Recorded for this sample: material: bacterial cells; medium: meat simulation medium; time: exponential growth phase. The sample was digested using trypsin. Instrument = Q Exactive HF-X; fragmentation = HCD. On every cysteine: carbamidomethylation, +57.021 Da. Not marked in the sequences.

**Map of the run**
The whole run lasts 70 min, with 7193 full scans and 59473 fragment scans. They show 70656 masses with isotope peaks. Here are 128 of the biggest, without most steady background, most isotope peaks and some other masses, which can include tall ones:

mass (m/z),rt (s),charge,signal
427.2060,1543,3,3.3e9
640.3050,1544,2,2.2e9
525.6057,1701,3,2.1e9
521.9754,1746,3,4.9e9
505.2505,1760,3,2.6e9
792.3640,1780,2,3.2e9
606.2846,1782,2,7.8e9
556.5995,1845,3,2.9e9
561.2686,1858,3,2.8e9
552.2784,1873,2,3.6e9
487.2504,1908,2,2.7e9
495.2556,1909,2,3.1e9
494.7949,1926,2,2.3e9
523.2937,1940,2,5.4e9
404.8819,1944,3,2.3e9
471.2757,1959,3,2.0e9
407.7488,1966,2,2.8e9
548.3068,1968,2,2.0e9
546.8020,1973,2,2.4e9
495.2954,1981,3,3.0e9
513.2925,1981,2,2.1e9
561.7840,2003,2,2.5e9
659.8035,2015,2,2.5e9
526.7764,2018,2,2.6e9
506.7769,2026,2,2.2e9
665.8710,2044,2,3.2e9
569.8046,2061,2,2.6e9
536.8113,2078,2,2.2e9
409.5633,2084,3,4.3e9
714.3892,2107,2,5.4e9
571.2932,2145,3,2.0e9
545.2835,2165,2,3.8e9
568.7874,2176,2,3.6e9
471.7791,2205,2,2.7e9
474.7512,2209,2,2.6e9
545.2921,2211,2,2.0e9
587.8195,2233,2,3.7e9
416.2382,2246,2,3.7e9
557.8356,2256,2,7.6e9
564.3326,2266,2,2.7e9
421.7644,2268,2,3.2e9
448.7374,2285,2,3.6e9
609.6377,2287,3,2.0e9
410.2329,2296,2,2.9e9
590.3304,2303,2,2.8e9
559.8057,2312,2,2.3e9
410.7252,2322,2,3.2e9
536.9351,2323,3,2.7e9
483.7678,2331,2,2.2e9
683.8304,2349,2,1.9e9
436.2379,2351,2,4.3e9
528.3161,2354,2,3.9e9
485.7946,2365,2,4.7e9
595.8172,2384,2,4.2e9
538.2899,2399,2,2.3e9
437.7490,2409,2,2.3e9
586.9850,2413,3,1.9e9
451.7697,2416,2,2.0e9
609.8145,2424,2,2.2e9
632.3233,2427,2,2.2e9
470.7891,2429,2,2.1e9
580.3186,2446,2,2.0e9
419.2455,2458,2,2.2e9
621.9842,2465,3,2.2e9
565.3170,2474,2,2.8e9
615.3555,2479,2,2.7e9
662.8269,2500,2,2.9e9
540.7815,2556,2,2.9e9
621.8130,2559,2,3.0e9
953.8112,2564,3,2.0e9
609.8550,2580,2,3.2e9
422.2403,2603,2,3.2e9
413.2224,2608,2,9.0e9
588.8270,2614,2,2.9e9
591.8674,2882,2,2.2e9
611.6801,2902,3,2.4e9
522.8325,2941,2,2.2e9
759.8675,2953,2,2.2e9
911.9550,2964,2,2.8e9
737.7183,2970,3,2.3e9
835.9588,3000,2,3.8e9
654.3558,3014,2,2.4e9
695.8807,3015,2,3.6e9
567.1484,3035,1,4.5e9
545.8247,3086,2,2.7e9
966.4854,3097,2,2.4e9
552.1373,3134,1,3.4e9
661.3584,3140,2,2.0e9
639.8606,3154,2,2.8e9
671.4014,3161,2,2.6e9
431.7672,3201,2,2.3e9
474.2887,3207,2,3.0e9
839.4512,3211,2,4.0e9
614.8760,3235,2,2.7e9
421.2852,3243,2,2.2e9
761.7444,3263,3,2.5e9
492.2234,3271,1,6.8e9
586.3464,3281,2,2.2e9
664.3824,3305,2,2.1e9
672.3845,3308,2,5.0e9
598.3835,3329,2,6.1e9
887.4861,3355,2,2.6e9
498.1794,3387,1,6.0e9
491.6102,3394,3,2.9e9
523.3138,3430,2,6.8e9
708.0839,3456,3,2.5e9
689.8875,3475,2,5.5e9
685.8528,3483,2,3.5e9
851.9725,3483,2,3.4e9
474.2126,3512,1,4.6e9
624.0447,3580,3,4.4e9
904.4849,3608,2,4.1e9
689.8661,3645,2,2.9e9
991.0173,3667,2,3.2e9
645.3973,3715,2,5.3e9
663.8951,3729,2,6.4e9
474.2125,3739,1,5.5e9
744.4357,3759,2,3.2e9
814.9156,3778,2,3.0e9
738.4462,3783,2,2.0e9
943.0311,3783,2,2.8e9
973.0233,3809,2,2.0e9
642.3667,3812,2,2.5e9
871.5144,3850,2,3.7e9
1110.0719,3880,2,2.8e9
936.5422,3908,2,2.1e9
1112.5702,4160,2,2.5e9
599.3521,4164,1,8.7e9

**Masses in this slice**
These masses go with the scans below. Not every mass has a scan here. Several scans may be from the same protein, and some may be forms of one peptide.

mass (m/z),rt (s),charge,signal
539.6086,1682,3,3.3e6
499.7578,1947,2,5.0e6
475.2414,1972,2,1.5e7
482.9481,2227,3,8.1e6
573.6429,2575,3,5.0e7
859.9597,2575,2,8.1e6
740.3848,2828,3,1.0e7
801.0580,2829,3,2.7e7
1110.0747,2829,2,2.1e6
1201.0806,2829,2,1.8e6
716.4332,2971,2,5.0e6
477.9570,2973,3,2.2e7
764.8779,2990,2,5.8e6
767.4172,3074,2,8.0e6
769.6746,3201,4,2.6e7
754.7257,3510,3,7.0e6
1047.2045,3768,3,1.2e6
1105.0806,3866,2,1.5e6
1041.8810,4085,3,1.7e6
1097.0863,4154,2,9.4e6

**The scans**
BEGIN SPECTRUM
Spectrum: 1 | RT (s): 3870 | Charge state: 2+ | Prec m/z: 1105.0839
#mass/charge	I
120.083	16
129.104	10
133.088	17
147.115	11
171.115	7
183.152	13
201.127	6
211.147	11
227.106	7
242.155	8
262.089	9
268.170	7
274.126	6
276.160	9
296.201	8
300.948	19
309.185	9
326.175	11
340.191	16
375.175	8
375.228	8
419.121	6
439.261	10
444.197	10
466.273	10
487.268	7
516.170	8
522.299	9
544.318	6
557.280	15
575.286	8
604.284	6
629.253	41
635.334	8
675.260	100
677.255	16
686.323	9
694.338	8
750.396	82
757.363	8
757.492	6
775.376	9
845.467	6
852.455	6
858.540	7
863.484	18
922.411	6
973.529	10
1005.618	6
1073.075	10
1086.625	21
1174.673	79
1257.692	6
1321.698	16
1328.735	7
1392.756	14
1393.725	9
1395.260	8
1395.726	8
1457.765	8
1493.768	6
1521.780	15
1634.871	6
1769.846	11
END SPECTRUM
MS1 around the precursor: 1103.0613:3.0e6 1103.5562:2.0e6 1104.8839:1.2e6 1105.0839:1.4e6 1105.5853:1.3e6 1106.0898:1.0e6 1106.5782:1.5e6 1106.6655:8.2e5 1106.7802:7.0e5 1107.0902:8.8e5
Ions assigned: [(147.115, "y1 +K"), (276.160, "y2 +E"), (375.228, "y3 +V"), (522.299, "y4 +F"), (750.396, "y6 +PM"), (863.484, "y7 +L"), (1174.673, "y10 +PTL"), (1321.698, "y11 +M(+15.99)"), (1392.756, "y12 +A"), (1521.780, "y13 +E"), (1634.871, "y14 +I"), (201.127, "b2 +IS"), (575.286, "b5 +ITC"), (129.104, "y1-H2O"), (635.334, "y5-H2O"), (845.467, "y7-H2O"), (296.201, "b3-H2O"), (557.280, "b5-H2O"), (375.175, "internal-ITC"), (604.284, "internal-PMFVE"), (120.083, "Imm-F")]
Peptide call: ISITCIEAM(+15.99)PTLLPMFVEK - high, 99%

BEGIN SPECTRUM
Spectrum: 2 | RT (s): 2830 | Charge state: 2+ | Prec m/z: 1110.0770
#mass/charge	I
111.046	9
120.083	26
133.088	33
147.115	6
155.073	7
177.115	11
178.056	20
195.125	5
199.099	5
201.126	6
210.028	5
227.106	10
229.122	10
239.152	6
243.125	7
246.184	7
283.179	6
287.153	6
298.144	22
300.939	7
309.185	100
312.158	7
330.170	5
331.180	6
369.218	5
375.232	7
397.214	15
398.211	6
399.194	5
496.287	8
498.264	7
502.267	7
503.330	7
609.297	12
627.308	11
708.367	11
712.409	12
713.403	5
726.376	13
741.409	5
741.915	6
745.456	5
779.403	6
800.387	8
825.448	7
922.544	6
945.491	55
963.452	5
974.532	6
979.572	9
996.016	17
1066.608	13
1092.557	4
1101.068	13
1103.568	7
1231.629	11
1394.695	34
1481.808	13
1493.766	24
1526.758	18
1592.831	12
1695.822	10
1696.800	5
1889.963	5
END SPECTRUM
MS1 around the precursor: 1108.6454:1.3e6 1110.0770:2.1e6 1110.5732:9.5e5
Ions assigned: [(147.115, "y1 +K"), (246.184, "y2 +V"), (375.232, "y3 +E"), (503.330, "y4 +K"), (745.456, "y6 +EL"), (974.532, "y8 +ND"), (1103.568, "y9 +E"), (1231.629, "y10 +Q"), (1394.695, "y11 +Y"), (1493.766, "y12 +V"), (1592.831, "y13 +V"), (1889.963, "y16 +PEA"), (945.491, "y16(2+)"), (996.016, "y17(2+) +T"), (229.122, "b2 +EV"), (330.170, "b3 +T"), (627.308, "b6 +PEA"), (726.376, "b7 +V"), (825.448, "b8 +V"), (312.158, "b3-H2O"), (609.297, "b6-H2O"), (708.367, "b7-H2O"), (201.126, "a2"), (1101.068, "parent-H2O(2+)"), (298.144, "internal-PEA"), (397.214, "internal-PEAV"), (399.194, "internal-TPEA"), (496.287, "internal-PEAVV")]
Peptide call: EVTPEAVVYQENDELKEVK - high, 99%

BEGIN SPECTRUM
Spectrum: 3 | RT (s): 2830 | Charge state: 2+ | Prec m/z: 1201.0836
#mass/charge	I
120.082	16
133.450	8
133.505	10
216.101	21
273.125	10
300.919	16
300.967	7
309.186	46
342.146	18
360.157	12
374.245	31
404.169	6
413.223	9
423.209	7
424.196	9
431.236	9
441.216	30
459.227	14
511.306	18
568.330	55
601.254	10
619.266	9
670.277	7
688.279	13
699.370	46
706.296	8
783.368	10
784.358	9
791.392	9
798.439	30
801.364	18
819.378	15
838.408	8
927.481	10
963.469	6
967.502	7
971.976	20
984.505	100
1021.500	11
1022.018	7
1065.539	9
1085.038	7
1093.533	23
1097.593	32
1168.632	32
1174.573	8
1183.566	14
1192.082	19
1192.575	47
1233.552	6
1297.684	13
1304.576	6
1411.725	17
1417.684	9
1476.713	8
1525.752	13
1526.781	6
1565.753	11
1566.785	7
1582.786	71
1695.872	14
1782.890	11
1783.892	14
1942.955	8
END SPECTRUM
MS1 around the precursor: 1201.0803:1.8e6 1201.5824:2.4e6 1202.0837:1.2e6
Ions assigned: [(374.245, "y3 +NLK"), (511.306, "y4 +H"), (568.330, "y5 +G"), (699.370, "y6 +M"), (798.439, "y7 +V"), (927.481, "y8 +E"), (984.505, "y9 +G"), (1097.593, "y10 +I"), (1168.632, "y11 +A"), (1297.684, "y12 +E"), (1411.725, "y13 +N"), (1525.752, "y14 +N"), (1582.786, "y15 +G"), (1695.872, "y16 +I"), (1782.890, "y17 +S"), (1942.955, "y18 +C"), (971.976, "y18(2+)"), (1021.500, "y19(2+) +V"), (1093.533, "y21(2+) +GS"), (216.101, "b2 +SQ"), (273.125, "b3 +G"), (360.157, "b4 +S"), (459.227, "b5 +V"), (619.266, "b6 +C"), (706.296, "b7 +S"), (819.378, "b8 +I"), (1304.576, "b13"), (1565.753, "y15-NH3"), (963.469, "y18-NH3(2+)"), (342.146, "b4-H2O"), (441.216, "b5-H2O"), (601.254, "b6-H2O"), (688.279, "b7-H2O"), (801.364, "b8-H2O"), (1192.082, "parent-H2O(2+)"), (1192.575, "parent-NH3(2+)"), (404.169, "internal-GSVC"), (1783.892, "y17 iso1")]
Peptide call: SQGSVCSIGNNEAIGEVMGHNLK - high, 99%

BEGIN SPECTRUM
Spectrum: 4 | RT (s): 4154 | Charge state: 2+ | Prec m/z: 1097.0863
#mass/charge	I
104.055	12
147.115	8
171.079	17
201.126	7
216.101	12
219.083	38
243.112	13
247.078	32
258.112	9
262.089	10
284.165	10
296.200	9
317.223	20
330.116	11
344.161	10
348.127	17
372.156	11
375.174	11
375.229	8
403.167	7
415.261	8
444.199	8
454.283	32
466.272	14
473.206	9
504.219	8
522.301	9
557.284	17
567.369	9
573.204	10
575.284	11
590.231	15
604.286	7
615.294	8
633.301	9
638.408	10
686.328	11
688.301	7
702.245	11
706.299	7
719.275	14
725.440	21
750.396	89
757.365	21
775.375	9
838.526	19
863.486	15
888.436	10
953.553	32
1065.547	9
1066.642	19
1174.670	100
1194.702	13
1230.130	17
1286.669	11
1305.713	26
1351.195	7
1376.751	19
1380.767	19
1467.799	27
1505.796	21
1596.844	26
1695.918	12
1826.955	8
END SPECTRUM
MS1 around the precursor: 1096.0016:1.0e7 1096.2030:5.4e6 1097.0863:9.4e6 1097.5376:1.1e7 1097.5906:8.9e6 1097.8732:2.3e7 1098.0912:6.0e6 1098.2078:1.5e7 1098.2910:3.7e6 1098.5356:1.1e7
Relative to scan 1, the neutral mass is about 16.00 Da lighter. The peaks in common include scan 1's b2, y1, y3, y4, y6, y7 and y10. Shifted by that mass: that scan's y11 to 1305.713, y12 to 1376.751, y13 to 1505.796.
Ions assigned: [(147.115, "y1 +K"), (375.229, "y3 +VE"), (522.301, "y4 +F"), (750.396, "y6 +PM"), (863.486, "y7 +L"), (1174.670, "y10 +PTL"), (1305.713, "y11 +M"), (1376.751, "y12 +A"), (1505.796, "y13 +E"), (201.126, "b2 +IS"), (415.261, "b4 +IT"), (296.200, "b3-H2O"), (557.284, "b5-H2O"), (375.174, "internal-ITC"), (504.219, "internal-TCIE"), (604.286, "internal-PMFVE"), (104.055, "Imm-M")]
Peptide call: ISITCIEAMPTLLPMFVEK - high, 99%

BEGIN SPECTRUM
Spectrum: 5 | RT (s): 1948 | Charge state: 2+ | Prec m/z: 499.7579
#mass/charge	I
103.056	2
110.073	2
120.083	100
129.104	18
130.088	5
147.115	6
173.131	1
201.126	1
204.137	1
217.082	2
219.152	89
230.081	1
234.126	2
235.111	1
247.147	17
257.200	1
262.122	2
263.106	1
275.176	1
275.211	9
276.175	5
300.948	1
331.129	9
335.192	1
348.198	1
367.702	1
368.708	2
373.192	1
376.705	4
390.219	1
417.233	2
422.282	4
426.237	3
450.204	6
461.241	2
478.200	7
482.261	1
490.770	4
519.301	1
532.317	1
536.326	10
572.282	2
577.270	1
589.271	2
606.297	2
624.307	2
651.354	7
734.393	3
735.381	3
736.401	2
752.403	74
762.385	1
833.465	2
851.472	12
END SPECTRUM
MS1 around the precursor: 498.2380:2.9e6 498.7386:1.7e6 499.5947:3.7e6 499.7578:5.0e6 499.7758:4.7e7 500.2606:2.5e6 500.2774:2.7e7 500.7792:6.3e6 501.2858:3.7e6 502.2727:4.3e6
Ions assigned: [(147.115, "y1 +K"), (204.137, "y2 +G"), (275.176, "y3 +A"), (461.241, "y5 +GE"), (736.401, "y7 +FK"), (368.708, "y7(2+)"), (263.106, "b2 +FD"), (129.104, "y1-H2O"), (130.088, "y1-NH3"), (235.111, "a2"), (120.083, "Imm-F")]
Peptide call: FDFKGEAGK - high, 98%
Further peaks fit a co-eluting peptide: FVTDNFKK (2+), giving b2 247.147, y2 275.211, b3 348.198, y3 422.282, y4 536.326, b5 577.270, y5 651.354, y6 752.403, y7 851.472

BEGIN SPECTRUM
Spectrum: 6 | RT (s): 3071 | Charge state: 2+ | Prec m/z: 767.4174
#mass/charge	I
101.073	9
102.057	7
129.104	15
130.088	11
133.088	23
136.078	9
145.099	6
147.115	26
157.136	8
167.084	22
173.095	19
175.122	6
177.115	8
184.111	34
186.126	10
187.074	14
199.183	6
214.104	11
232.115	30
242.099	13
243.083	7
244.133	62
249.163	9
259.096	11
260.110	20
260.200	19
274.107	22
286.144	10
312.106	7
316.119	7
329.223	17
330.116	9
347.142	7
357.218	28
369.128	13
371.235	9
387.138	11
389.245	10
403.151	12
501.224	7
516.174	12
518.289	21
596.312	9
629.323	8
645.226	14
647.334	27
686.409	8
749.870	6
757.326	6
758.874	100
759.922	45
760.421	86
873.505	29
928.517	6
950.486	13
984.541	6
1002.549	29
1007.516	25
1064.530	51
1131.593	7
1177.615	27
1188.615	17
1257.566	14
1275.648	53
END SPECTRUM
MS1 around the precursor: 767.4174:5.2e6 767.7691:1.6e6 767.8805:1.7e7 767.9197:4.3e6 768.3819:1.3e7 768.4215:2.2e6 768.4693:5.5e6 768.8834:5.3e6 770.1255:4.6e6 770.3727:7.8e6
Ions assigned: [(147.115, "y1 +K"), (596.312, "y5"), (950.486, "y8 +PWA"), (1007.516, "y9 +G"), (1064.530, "y10 +G"), (1177.615, "y11 +L"), (173.095, "b2 +TA"), (244.133, "b3 +A"), (357.218, "b4 +I"), (129.104, "y1-H2O"), (130.088, "y1-NH3"), (145.099, "a2"), (329.223, "a4"), (101.073, "Imm-Q"), (136.078, "Imm-Y")]
Peptide call: TAAILGGPWAAQSYK - high, 99%
Further peaks fit a co-eluting peptide: QMSGEEILEEEIK (2+), giving b2 260.110, y2 260.200, b3 347.142, y3 389.245, y4 518.289, y5 647.334, y6 760.421, y7 873.505, y8 1002.549, y9 1131.593, y10 1188.615, y11 1275.648

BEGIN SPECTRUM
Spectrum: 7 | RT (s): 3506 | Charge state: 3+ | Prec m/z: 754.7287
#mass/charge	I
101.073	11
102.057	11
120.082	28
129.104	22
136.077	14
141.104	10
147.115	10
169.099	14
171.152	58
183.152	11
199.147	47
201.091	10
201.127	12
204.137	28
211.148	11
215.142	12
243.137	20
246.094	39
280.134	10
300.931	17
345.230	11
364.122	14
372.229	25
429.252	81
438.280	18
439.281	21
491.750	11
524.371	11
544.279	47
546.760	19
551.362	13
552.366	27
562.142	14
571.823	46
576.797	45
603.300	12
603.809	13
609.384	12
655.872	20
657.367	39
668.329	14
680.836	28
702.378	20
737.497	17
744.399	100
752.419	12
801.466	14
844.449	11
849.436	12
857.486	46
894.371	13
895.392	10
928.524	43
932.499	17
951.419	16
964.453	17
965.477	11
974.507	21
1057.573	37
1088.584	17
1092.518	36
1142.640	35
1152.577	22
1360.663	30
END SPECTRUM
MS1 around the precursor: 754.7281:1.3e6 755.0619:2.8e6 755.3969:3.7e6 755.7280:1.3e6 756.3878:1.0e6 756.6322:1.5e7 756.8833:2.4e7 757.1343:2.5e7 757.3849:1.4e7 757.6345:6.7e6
Ions assigned: [(147.115, "y1 +K"), (204.137, "y2 +G"), (372.229, "y4 +PA"), (429.252, "y5 +G"), (544.279, "y6 +D"), (657.367, "y7 +L"), (744.399, "y8 +S"), (857.486, "y9 +L"), (928.524, "y10 +A"), (1057.573, "y11 +E"), (199.147, "b2 +VV"), (849.436, "b7"), (964.453, "b8 +D"), (1092.518, "b9 +Q"), (546.760, "b9(2+)"), (603.300, "b10(2+) +L"), (129.104, "y1-H2O"), (438.280, "b4-H2O"), (171.152, "a2"), (141.104, "internal-PA-CO"), (169.099, "internal-PA"), (201.091, "internal-EA"), (201.127, "internal-LS"), (215.142, "internal-LE-CO"), (243.137, "internal-LE"), (101.073, "Imm-Q"), (102.057, "Imm-E"), (120.082, "Imm-F")]
Peptide call: VVEKDMFDQLEALSLDGPAGK - high, 99%

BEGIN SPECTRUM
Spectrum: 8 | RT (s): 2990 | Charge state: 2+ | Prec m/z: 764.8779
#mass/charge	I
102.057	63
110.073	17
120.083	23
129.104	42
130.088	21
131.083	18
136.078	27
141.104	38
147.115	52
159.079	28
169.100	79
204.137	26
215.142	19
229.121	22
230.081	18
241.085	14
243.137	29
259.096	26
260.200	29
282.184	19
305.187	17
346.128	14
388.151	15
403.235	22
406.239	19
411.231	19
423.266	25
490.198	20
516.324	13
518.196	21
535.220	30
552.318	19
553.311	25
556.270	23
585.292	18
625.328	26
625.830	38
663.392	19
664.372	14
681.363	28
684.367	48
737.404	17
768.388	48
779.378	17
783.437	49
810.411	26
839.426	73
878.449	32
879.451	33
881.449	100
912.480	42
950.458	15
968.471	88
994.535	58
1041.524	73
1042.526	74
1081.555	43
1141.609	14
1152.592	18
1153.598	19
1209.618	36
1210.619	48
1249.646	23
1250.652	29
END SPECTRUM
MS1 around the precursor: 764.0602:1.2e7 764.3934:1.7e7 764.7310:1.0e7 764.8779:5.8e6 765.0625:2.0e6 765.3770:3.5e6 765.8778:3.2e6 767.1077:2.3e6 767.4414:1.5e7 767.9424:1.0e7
Ions assigned: [(147.115, "y1 +K"), (204.137, "y2 +G"), (305.187, "y3 +T"), (406.239, "y4 +T"), (553.311, "y5 +F"), (681.363, "y6 +Q"), (810.411, "y7 +E"), (881.449, "y8 +A"), (994.535, "y9 +I"), (1141.609, "y10 +F"), (159.079, "b2 +SA"), (388.151, "b4 +DN"), (535.220, "b5 +F"), (129.104, "y1-H2O"), (130.088, "y1-NH3"), (518.196, "b5-NH3"), (131.083, "a2"), (102.057, "Imm-E"), (120.083, "Imm-F")]
Peptide call: SADNFIAEQFTTGK - high, 99%

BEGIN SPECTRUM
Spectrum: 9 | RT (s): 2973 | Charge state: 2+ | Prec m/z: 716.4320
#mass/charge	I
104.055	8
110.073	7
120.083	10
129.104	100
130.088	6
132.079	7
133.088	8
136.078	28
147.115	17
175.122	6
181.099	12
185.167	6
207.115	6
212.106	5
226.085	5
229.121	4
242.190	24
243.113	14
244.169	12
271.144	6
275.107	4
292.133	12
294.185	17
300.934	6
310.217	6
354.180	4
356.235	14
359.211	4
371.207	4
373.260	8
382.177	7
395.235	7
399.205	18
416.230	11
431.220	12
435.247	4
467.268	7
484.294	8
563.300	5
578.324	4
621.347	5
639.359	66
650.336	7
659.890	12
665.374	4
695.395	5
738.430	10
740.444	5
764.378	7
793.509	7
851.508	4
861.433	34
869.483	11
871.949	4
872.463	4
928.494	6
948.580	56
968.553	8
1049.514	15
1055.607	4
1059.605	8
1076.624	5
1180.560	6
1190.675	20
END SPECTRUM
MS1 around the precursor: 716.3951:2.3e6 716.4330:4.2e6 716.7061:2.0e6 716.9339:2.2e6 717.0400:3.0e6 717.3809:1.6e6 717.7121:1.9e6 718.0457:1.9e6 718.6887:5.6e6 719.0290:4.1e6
Ions assigned: [(147.115, "y1 +K"), (294.185, "y2 +F"), (395.235, "y3 +T"), (639.359, "y5 +PF"), (738.430, "y6 +V"), (851.508, "y7 +I"), (1076.624, "y9 +QP"), (1190.675, "y10 +N"), (659.890, "y11(2+) +K"), (242.190, "b2 +IK"), (356.235, "b3 +N"), (484.294, "b4 +Q"), (793.509, "b7 +PIV"), (129.104, "y1-H2O"), (130.088, "y1-NH3"), (621.347, "y5-H2O"), (1059.605, "y9-NH3"), (467.268, "b4-NH3"), (310.217, "internal-PIV"), (371.207, "internal-KNQ"), (120.083, "Imm-F")]
Peptide call: IKNQPIVPFTFK - high, 99%

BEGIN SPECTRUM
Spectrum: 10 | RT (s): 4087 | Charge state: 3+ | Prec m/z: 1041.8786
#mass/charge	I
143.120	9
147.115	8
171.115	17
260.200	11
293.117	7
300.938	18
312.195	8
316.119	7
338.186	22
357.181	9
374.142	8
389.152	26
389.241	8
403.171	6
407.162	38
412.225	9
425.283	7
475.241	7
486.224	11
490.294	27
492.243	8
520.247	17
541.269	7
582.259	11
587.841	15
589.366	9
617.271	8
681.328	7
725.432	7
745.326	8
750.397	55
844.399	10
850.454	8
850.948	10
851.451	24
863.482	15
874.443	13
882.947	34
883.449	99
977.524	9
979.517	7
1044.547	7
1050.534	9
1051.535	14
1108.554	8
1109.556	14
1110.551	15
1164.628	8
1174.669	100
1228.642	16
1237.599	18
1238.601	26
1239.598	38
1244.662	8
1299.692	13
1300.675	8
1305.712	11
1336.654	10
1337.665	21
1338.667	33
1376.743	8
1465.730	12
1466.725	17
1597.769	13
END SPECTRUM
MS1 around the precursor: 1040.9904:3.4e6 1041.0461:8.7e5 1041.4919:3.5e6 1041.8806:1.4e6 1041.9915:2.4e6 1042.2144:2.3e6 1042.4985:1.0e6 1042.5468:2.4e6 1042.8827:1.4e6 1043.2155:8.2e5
Compared with scan 4, this peptide measures about 930.46 Da heavier. The peaks in common include scan 4's y1, y6, y7, y10, y11 and y12.
Ions assigned: [(147.115, "y1 +K"), (750.397, "y6"), (863.482, "y7 +L"), (1174.669, "y10 +PTL"), (587.841, "y10(2+)"), (1305.712, "y11 +M"), (1376.743, "y12 +A"), (293.117, "b2 +EY"), (407.162, "b3 +N"), (520.247, "b4 +L"), (1044.547, "b9"), (1244.662, "b11 +SI"), (874.443, "b15(2+)"), (389.152, "b3-H2O"), (312.195, "internal-PTL"), (403.171, "internal-CIE"), (412.225, "internal-PADK"), (425.283, "internal-PTLL"), (475.241, "internal-PMFV")]
Peptide call: EYNLPADKISITCIEAMPTLLPMFVEK - fairly high, 90%

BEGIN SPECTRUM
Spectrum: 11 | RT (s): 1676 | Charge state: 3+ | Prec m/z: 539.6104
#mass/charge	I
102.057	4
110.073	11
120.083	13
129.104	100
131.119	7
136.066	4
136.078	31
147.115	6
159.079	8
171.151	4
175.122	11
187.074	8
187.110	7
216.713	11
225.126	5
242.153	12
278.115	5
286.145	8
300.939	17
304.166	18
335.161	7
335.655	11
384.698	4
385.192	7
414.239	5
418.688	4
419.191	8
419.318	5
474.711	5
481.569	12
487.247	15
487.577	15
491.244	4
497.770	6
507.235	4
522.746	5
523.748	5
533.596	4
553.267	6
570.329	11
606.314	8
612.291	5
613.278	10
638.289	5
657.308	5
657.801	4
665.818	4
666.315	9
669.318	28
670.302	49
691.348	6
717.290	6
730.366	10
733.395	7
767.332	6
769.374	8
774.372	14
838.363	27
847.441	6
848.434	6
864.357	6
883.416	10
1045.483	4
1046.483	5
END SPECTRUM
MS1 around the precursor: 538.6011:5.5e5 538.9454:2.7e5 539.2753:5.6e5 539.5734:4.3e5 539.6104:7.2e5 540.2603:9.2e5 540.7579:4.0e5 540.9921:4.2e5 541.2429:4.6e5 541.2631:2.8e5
Ions assigned: no assignments
Peptide call: none found

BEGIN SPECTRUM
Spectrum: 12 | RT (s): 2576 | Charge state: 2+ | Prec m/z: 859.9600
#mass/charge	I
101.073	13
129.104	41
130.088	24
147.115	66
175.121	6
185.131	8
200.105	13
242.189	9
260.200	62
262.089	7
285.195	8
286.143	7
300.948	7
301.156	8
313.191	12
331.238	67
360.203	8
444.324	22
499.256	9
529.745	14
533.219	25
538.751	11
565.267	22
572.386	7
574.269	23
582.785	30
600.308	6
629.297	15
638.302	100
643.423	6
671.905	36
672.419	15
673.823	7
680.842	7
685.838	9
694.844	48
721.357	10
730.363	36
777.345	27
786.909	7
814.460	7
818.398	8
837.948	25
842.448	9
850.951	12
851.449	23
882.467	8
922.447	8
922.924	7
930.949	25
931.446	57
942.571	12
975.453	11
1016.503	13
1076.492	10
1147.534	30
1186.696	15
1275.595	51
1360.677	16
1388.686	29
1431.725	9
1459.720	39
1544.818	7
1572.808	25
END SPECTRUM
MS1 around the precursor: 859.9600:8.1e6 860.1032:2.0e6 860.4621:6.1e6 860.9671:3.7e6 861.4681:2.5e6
Ions assigned: [(147.115, "y1 +K"), (260.200, "y2 +L"), (331.238, "y3 +A"), (444.324, "y4 +I"), (572.386, "y5 +Q"), (643.423, "y6 +A"), (942.571, "y9 +PTT"), (1186.696, "y11 +PF"), (671.905, "y12(2+) +R"), (262.089, "b2 +TC"), (533.219, "b4 +DR"), (777.345, "b6 +PF"), (975.453, "b8 +PT"), (1076.492, "b9 +T"), (538.751, "b9(2+)"), (1147.534, "b10 +A"), (574.269, "b10(2+)"), (1275.595, "b11 +Q"), (638.302, "b11(2+)"), (1388.686, "b12 +I"), (694.844, "b12(2+)"), (1459.720, "b13 +A"), (730.363, "b13(2+)"), (1572.808, "b14 +L"), (786.909, "b14(2+)"), (129.104, "y1-H2O"), (130.088, "y1-NH3"), (242.189, "y2-H2O"), (529.745, "b9-H2O(2+)"), (565.267, "b10-H2O(2+)"), (629.297, "b11-H2O(2+)"), (685.838, "b12-H2O(2+)"), (721.357, "b13-H2O(2+)"), (1360.677, "a12"), (1431.725, "a13"), (1544.818, "a14"), (850.951, "parent-H2O(2+)"), (851.449, "parent-NH3(2+)"), (185.131, "internal-IA"), (200.105, "internal-AQ"), (301.156, "internal-TAQ"), (313.191, "internal-AQI"), (499.256, "internal-PTTAQ"), (101.073, "Imm-Q")]
Peptide call: TCDRPFPTTAQIALK - high, 99%

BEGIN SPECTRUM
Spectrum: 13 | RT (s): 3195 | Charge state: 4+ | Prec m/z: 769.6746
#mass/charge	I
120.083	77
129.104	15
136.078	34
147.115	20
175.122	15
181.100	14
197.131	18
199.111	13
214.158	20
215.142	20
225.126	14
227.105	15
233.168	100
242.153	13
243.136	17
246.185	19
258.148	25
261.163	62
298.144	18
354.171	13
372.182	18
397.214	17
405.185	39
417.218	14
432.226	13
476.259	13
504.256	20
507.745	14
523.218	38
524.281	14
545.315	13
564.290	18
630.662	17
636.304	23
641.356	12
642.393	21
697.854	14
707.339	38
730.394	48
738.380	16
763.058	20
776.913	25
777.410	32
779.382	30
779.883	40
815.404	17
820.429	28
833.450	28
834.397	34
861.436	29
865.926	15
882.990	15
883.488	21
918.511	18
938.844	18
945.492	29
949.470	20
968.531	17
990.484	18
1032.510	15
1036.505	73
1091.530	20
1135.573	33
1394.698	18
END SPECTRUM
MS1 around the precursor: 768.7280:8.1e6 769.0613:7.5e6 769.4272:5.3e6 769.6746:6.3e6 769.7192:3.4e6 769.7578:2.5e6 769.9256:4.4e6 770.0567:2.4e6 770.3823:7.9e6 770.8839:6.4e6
Ions assigned: [(147.115, "y1 +K"), (246.185, "y2 +V"), (1394.698, "y11"), (697.854, "y11(2+)"), (945.492, "y16(2+)"), (630.662, "y16(3+)"), (938.844, "y25(3+)"), (261.163, "b2 +FL"), (129.104, "y1-H2O"), (738.380, "y12-H2O(2+)"), (233.168, "a2"), (258.148, "internal-VGT"), (298.144, "internal-PEA"), (397.214, "internal-PEAV"), (120.083, "Imm-F"), (136.078, "Imm-Y")]
Peptide call: FLVGTPIKEVTPEAVVYQENDELKEVK via the M+1 peak - low, 60%

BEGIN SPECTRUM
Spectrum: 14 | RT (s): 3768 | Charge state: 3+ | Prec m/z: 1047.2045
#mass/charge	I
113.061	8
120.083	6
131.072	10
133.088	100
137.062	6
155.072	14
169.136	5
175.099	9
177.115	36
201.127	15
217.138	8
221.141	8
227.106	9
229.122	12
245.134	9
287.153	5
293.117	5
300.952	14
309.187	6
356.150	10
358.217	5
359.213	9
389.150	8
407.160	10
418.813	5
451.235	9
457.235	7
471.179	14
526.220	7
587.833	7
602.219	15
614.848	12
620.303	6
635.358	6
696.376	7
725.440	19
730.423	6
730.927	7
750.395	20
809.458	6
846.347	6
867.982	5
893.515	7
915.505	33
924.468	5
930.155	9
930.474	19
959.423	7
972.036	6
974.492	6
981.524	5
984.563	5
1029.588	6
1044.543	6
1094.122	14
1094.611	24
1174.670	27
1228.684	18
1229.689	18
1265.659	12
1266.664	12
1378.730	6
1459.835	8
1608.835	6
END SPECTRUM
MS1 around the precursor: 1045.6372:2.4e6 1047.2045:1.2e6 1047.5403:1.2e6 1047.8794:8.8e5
Against scan 10, the neutral mass is about 15.98 Da heavier. Recurring here: that scan's b2, b3, b9, y6, y10 and y10(2+).
Ions assigned: [(750.395, "y6"), (1174.670, "y10"), (587.833, "y10(2+)"), (293.117, "b2 +EY"), (407.160, "b3 +N"), (1044.543, "b9"), (389.150, "b3-H2O"), (457.235, "b8-H2O(2+)"), (120.083, "Imm-F")]
Peptide call: EYNLPADKISITCIEAM(+15.99)PTLLPMFVEK - low, 60%

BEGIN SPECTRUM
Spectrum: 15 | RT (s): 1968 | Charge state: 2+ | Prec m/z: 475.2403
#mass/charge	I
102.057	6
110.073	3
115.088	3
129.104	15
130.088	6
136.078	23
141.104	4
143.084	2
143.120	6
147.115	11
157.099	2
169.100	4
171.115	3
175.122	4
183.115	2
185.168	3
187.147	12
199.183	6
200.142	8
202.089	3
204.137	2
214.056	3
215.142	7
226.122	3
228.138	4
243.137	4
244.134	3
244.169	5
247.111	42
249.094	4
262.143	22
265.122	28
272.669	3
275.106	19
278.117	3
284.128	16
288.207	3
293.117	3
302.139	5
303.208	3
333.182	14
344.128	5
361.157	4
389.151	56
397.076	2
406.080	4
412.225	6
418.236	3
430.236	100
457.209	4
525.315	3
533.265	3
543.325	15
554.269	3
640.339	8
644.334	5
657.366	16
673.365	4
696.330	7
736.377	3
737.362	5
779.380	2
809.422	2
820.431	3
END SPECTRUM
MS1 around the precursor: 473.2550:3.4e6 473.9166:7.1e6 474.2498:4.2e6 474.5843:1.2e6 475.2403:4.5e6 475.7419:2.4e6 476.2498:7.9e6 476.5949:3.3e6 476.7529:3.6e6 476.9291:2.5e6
Ions assigned: [(147.115, "y1 +K"), (262.143, "y2 +D"), (333.182, "y3 +A"), (430.236, "y4 +P"), (543.325, "y5 +L"), (657.366, "y6 +N"), (820.431, "y7 +Y"), (293.117, "b2 +EY"), (129.104, "y1-H2O"), (130.088, "y1-NH3"), (244.134, "y2-H2O"), (412.225, "y4-H2O"), (525.315, "y5-H2O"), (640.339, "y6-NH3"), (275.106, "b2-H2O"), (389.151, "b3-H2O"), (102.057, "a1"), (265.122, "a2"), (141.104, "internal-PA-CO"), (169.100, "internal-PA"), (200.142, "internal-NL-CO"), (228.138, "internal-NL"), (278.117, "internal-YN"), (284.128, "internal-PAD"), (136.078, "Imm-Y")]
Peptide call: EYNLPADK - high, 99%

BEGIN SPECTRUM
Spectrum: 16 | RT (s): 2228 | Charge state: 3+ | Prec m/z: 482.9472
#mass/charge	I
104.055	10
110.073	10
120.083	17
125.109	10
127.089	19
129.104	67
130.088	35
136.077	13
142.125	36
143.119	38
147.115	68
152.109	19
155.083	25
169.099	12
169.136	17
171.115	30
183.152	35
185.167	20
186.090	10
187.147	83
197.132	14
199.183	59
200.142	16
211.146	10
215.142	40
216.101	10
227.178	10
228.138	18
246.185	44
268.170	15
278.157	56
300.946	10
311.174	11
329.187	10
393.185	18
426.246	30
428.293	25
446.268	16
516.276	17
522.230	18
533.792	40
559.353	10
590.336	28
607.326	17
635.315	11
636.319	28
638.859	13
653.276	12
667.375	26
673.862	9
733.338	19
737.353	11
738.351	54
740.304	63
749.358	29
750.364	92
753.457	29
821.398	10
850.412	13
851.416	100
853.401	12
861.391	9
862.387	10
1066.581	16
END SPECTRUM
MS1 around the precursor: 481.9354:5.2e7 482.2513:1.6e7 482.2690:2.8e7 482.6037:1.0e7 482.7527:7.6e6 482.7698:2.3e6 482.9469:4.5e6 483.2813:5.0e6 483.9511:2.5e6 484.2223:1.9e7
Ions assigned: [(147.115, "y1 +K"), (246.185, "y2 +V"), (446.268, "y4 +AE"), (559.353, "y5 +I"), (1066.581, "y10"), (533.792, "y10(2+)"), (590.336, "y11(2+) +L"), (638.859, "y12(2+) +P"), (426.246, "y12(3+)"), (667.375, "y13(2+) +G"), (171.115, "b2 +IG"), (268.170, "b3 +P"), (129.104, "y1-H2O"), (130.088, "y1-NH3"), (143.119, "a2"), (110.073, "Imm-H")]
Peptide call: IGPLGQQGHIAEVK - fairly high, 90% / IGPLGQQGHLAEVK - very low, 10%
These differ only by I and L, which have the same mass.
Further peaks fit a co-eluting peptide: LTNLEDMK (2+), giving b2 215.142, y2 278.157, b3 329.187, y3 393.185, y4 522.230, y5 635.315, y6 749.358, y7 850.412

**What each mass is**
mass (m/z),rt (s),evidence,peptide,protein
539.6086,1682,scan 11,unknown,-
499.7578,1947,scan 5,FDFKGEAGK,Maltodextrin-binding protein (A0AAW8R9B7)
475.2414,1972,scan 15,EYNLPADK,NAD(P)/FAD-dependent oxidoreductase (A0AAW8R6H7)
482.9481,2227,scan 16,IGPLGQQGHIAEVK,Maltodextrin-binding protein (A0AAW8R9B7)
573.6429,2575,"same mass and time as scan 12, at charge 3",TCDRPFPTTAQIALK,NAD(P)/FAD-dependent oxidoreductase (A0AAW8R6H7)
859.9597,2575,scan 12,TCDRPFPTTAQIALK,NAD(P)/FAD-dependent oxidoreductase (A0AAW8R6H7)
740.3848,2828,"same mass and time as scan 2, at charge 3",EVTPEAVVYQENDELKEVK,NAD(P)/FAD-dependent oxidoreductase (A0AAW8R6H7)
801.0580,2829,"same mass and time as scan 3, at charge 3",SQGSVCSIGNNEAIGEVMGHNLK,NAD(P)/FAD-dependent oxidoreductase (A0AAW8R6H7)
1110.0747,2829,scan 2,EVTPEAVVYQENDELKEVK,NAD(P)/FAD-dependent oxidoreductase (A0AAW8R6H7)
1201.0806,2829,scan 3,SQGSVCSIGNNEAIGEVMGHNLK,NAD(P)/FAD-dependent oxidoreductase (A0AAW8R6H7)
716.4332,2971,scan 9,IKNQPIVPFTFK,NAD(P)/FAD-dependent oxidoreductase (A0AAW8R6H7)
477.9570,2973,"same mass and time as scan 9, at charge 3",IKNQPIVPFTFK,NAD(P)/FAD-dependent oxidoreductase (A0AAW8R6H7)
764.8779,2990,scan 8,SADNFIAEQFTTGK,Maltodextrin-binding protein (A0AAW8R9B7)
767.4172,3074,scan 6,TAAILGGPWAAQSYK,Maltodextrin-binding protein (A0AAW8R9B7)
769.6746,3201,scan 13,FLVGTPIKEVTPEAVVYQENDELKEVK via the M+1 peak (uncertain),"NAD(P)/FAD-dependent oxidoreductase (A0AAW8R6H7), if the peptide is right"
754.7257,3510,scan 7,VVEKDMFDQLEALSLDGPAGK,Maltodextrin-binding protein (A0AAW8R9B7)
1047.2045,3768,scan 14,EYNLPADKISITCIEAM(+15.99)PTLLPMFVEK (uncertain),"NAD(P)/FAD-dependent oxidoreductase (A0AAW8R6H7), if the peptide is right"
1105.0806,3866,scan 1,ISITCIEAM(+15.99)PTLLPMFVEK,NAD(P)/FAD-dependent oxidoreductase (A0AAW8R6H7)
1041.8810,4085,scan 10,EYNLPADKISITCIEAMPTLLPMFVEK,NAD(P)/FAD-dependent oxidoreductase (A0AAW8R6H7)
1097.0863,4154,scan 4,ISITCIEAMPTLLPMFVEK,NAD(P)/FAD-dependent oxidoreductase (A0AAW8R6H7)

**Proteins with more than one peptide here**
- Scans 1, 2, 3, 4, 9, 10, 12 and 15: 7 peptides of NAD(P)/FAD-dependent oxidoreductase (MX635_02985, A0AAW8R6H7). These scans cover residues 182-208, 232-250, 305-319 and 332-366 of its 401 residues. Scans 13 and 14 may belong here too.
- Scans 5, 6, 7, 8 and 16: 5 peptides of Maltodextrin-binding protein (MX635_04035, A0AAW8R9B7). These scans cover residues 71-91, 103-116, 175-183 and 250-278 of its 421 residues.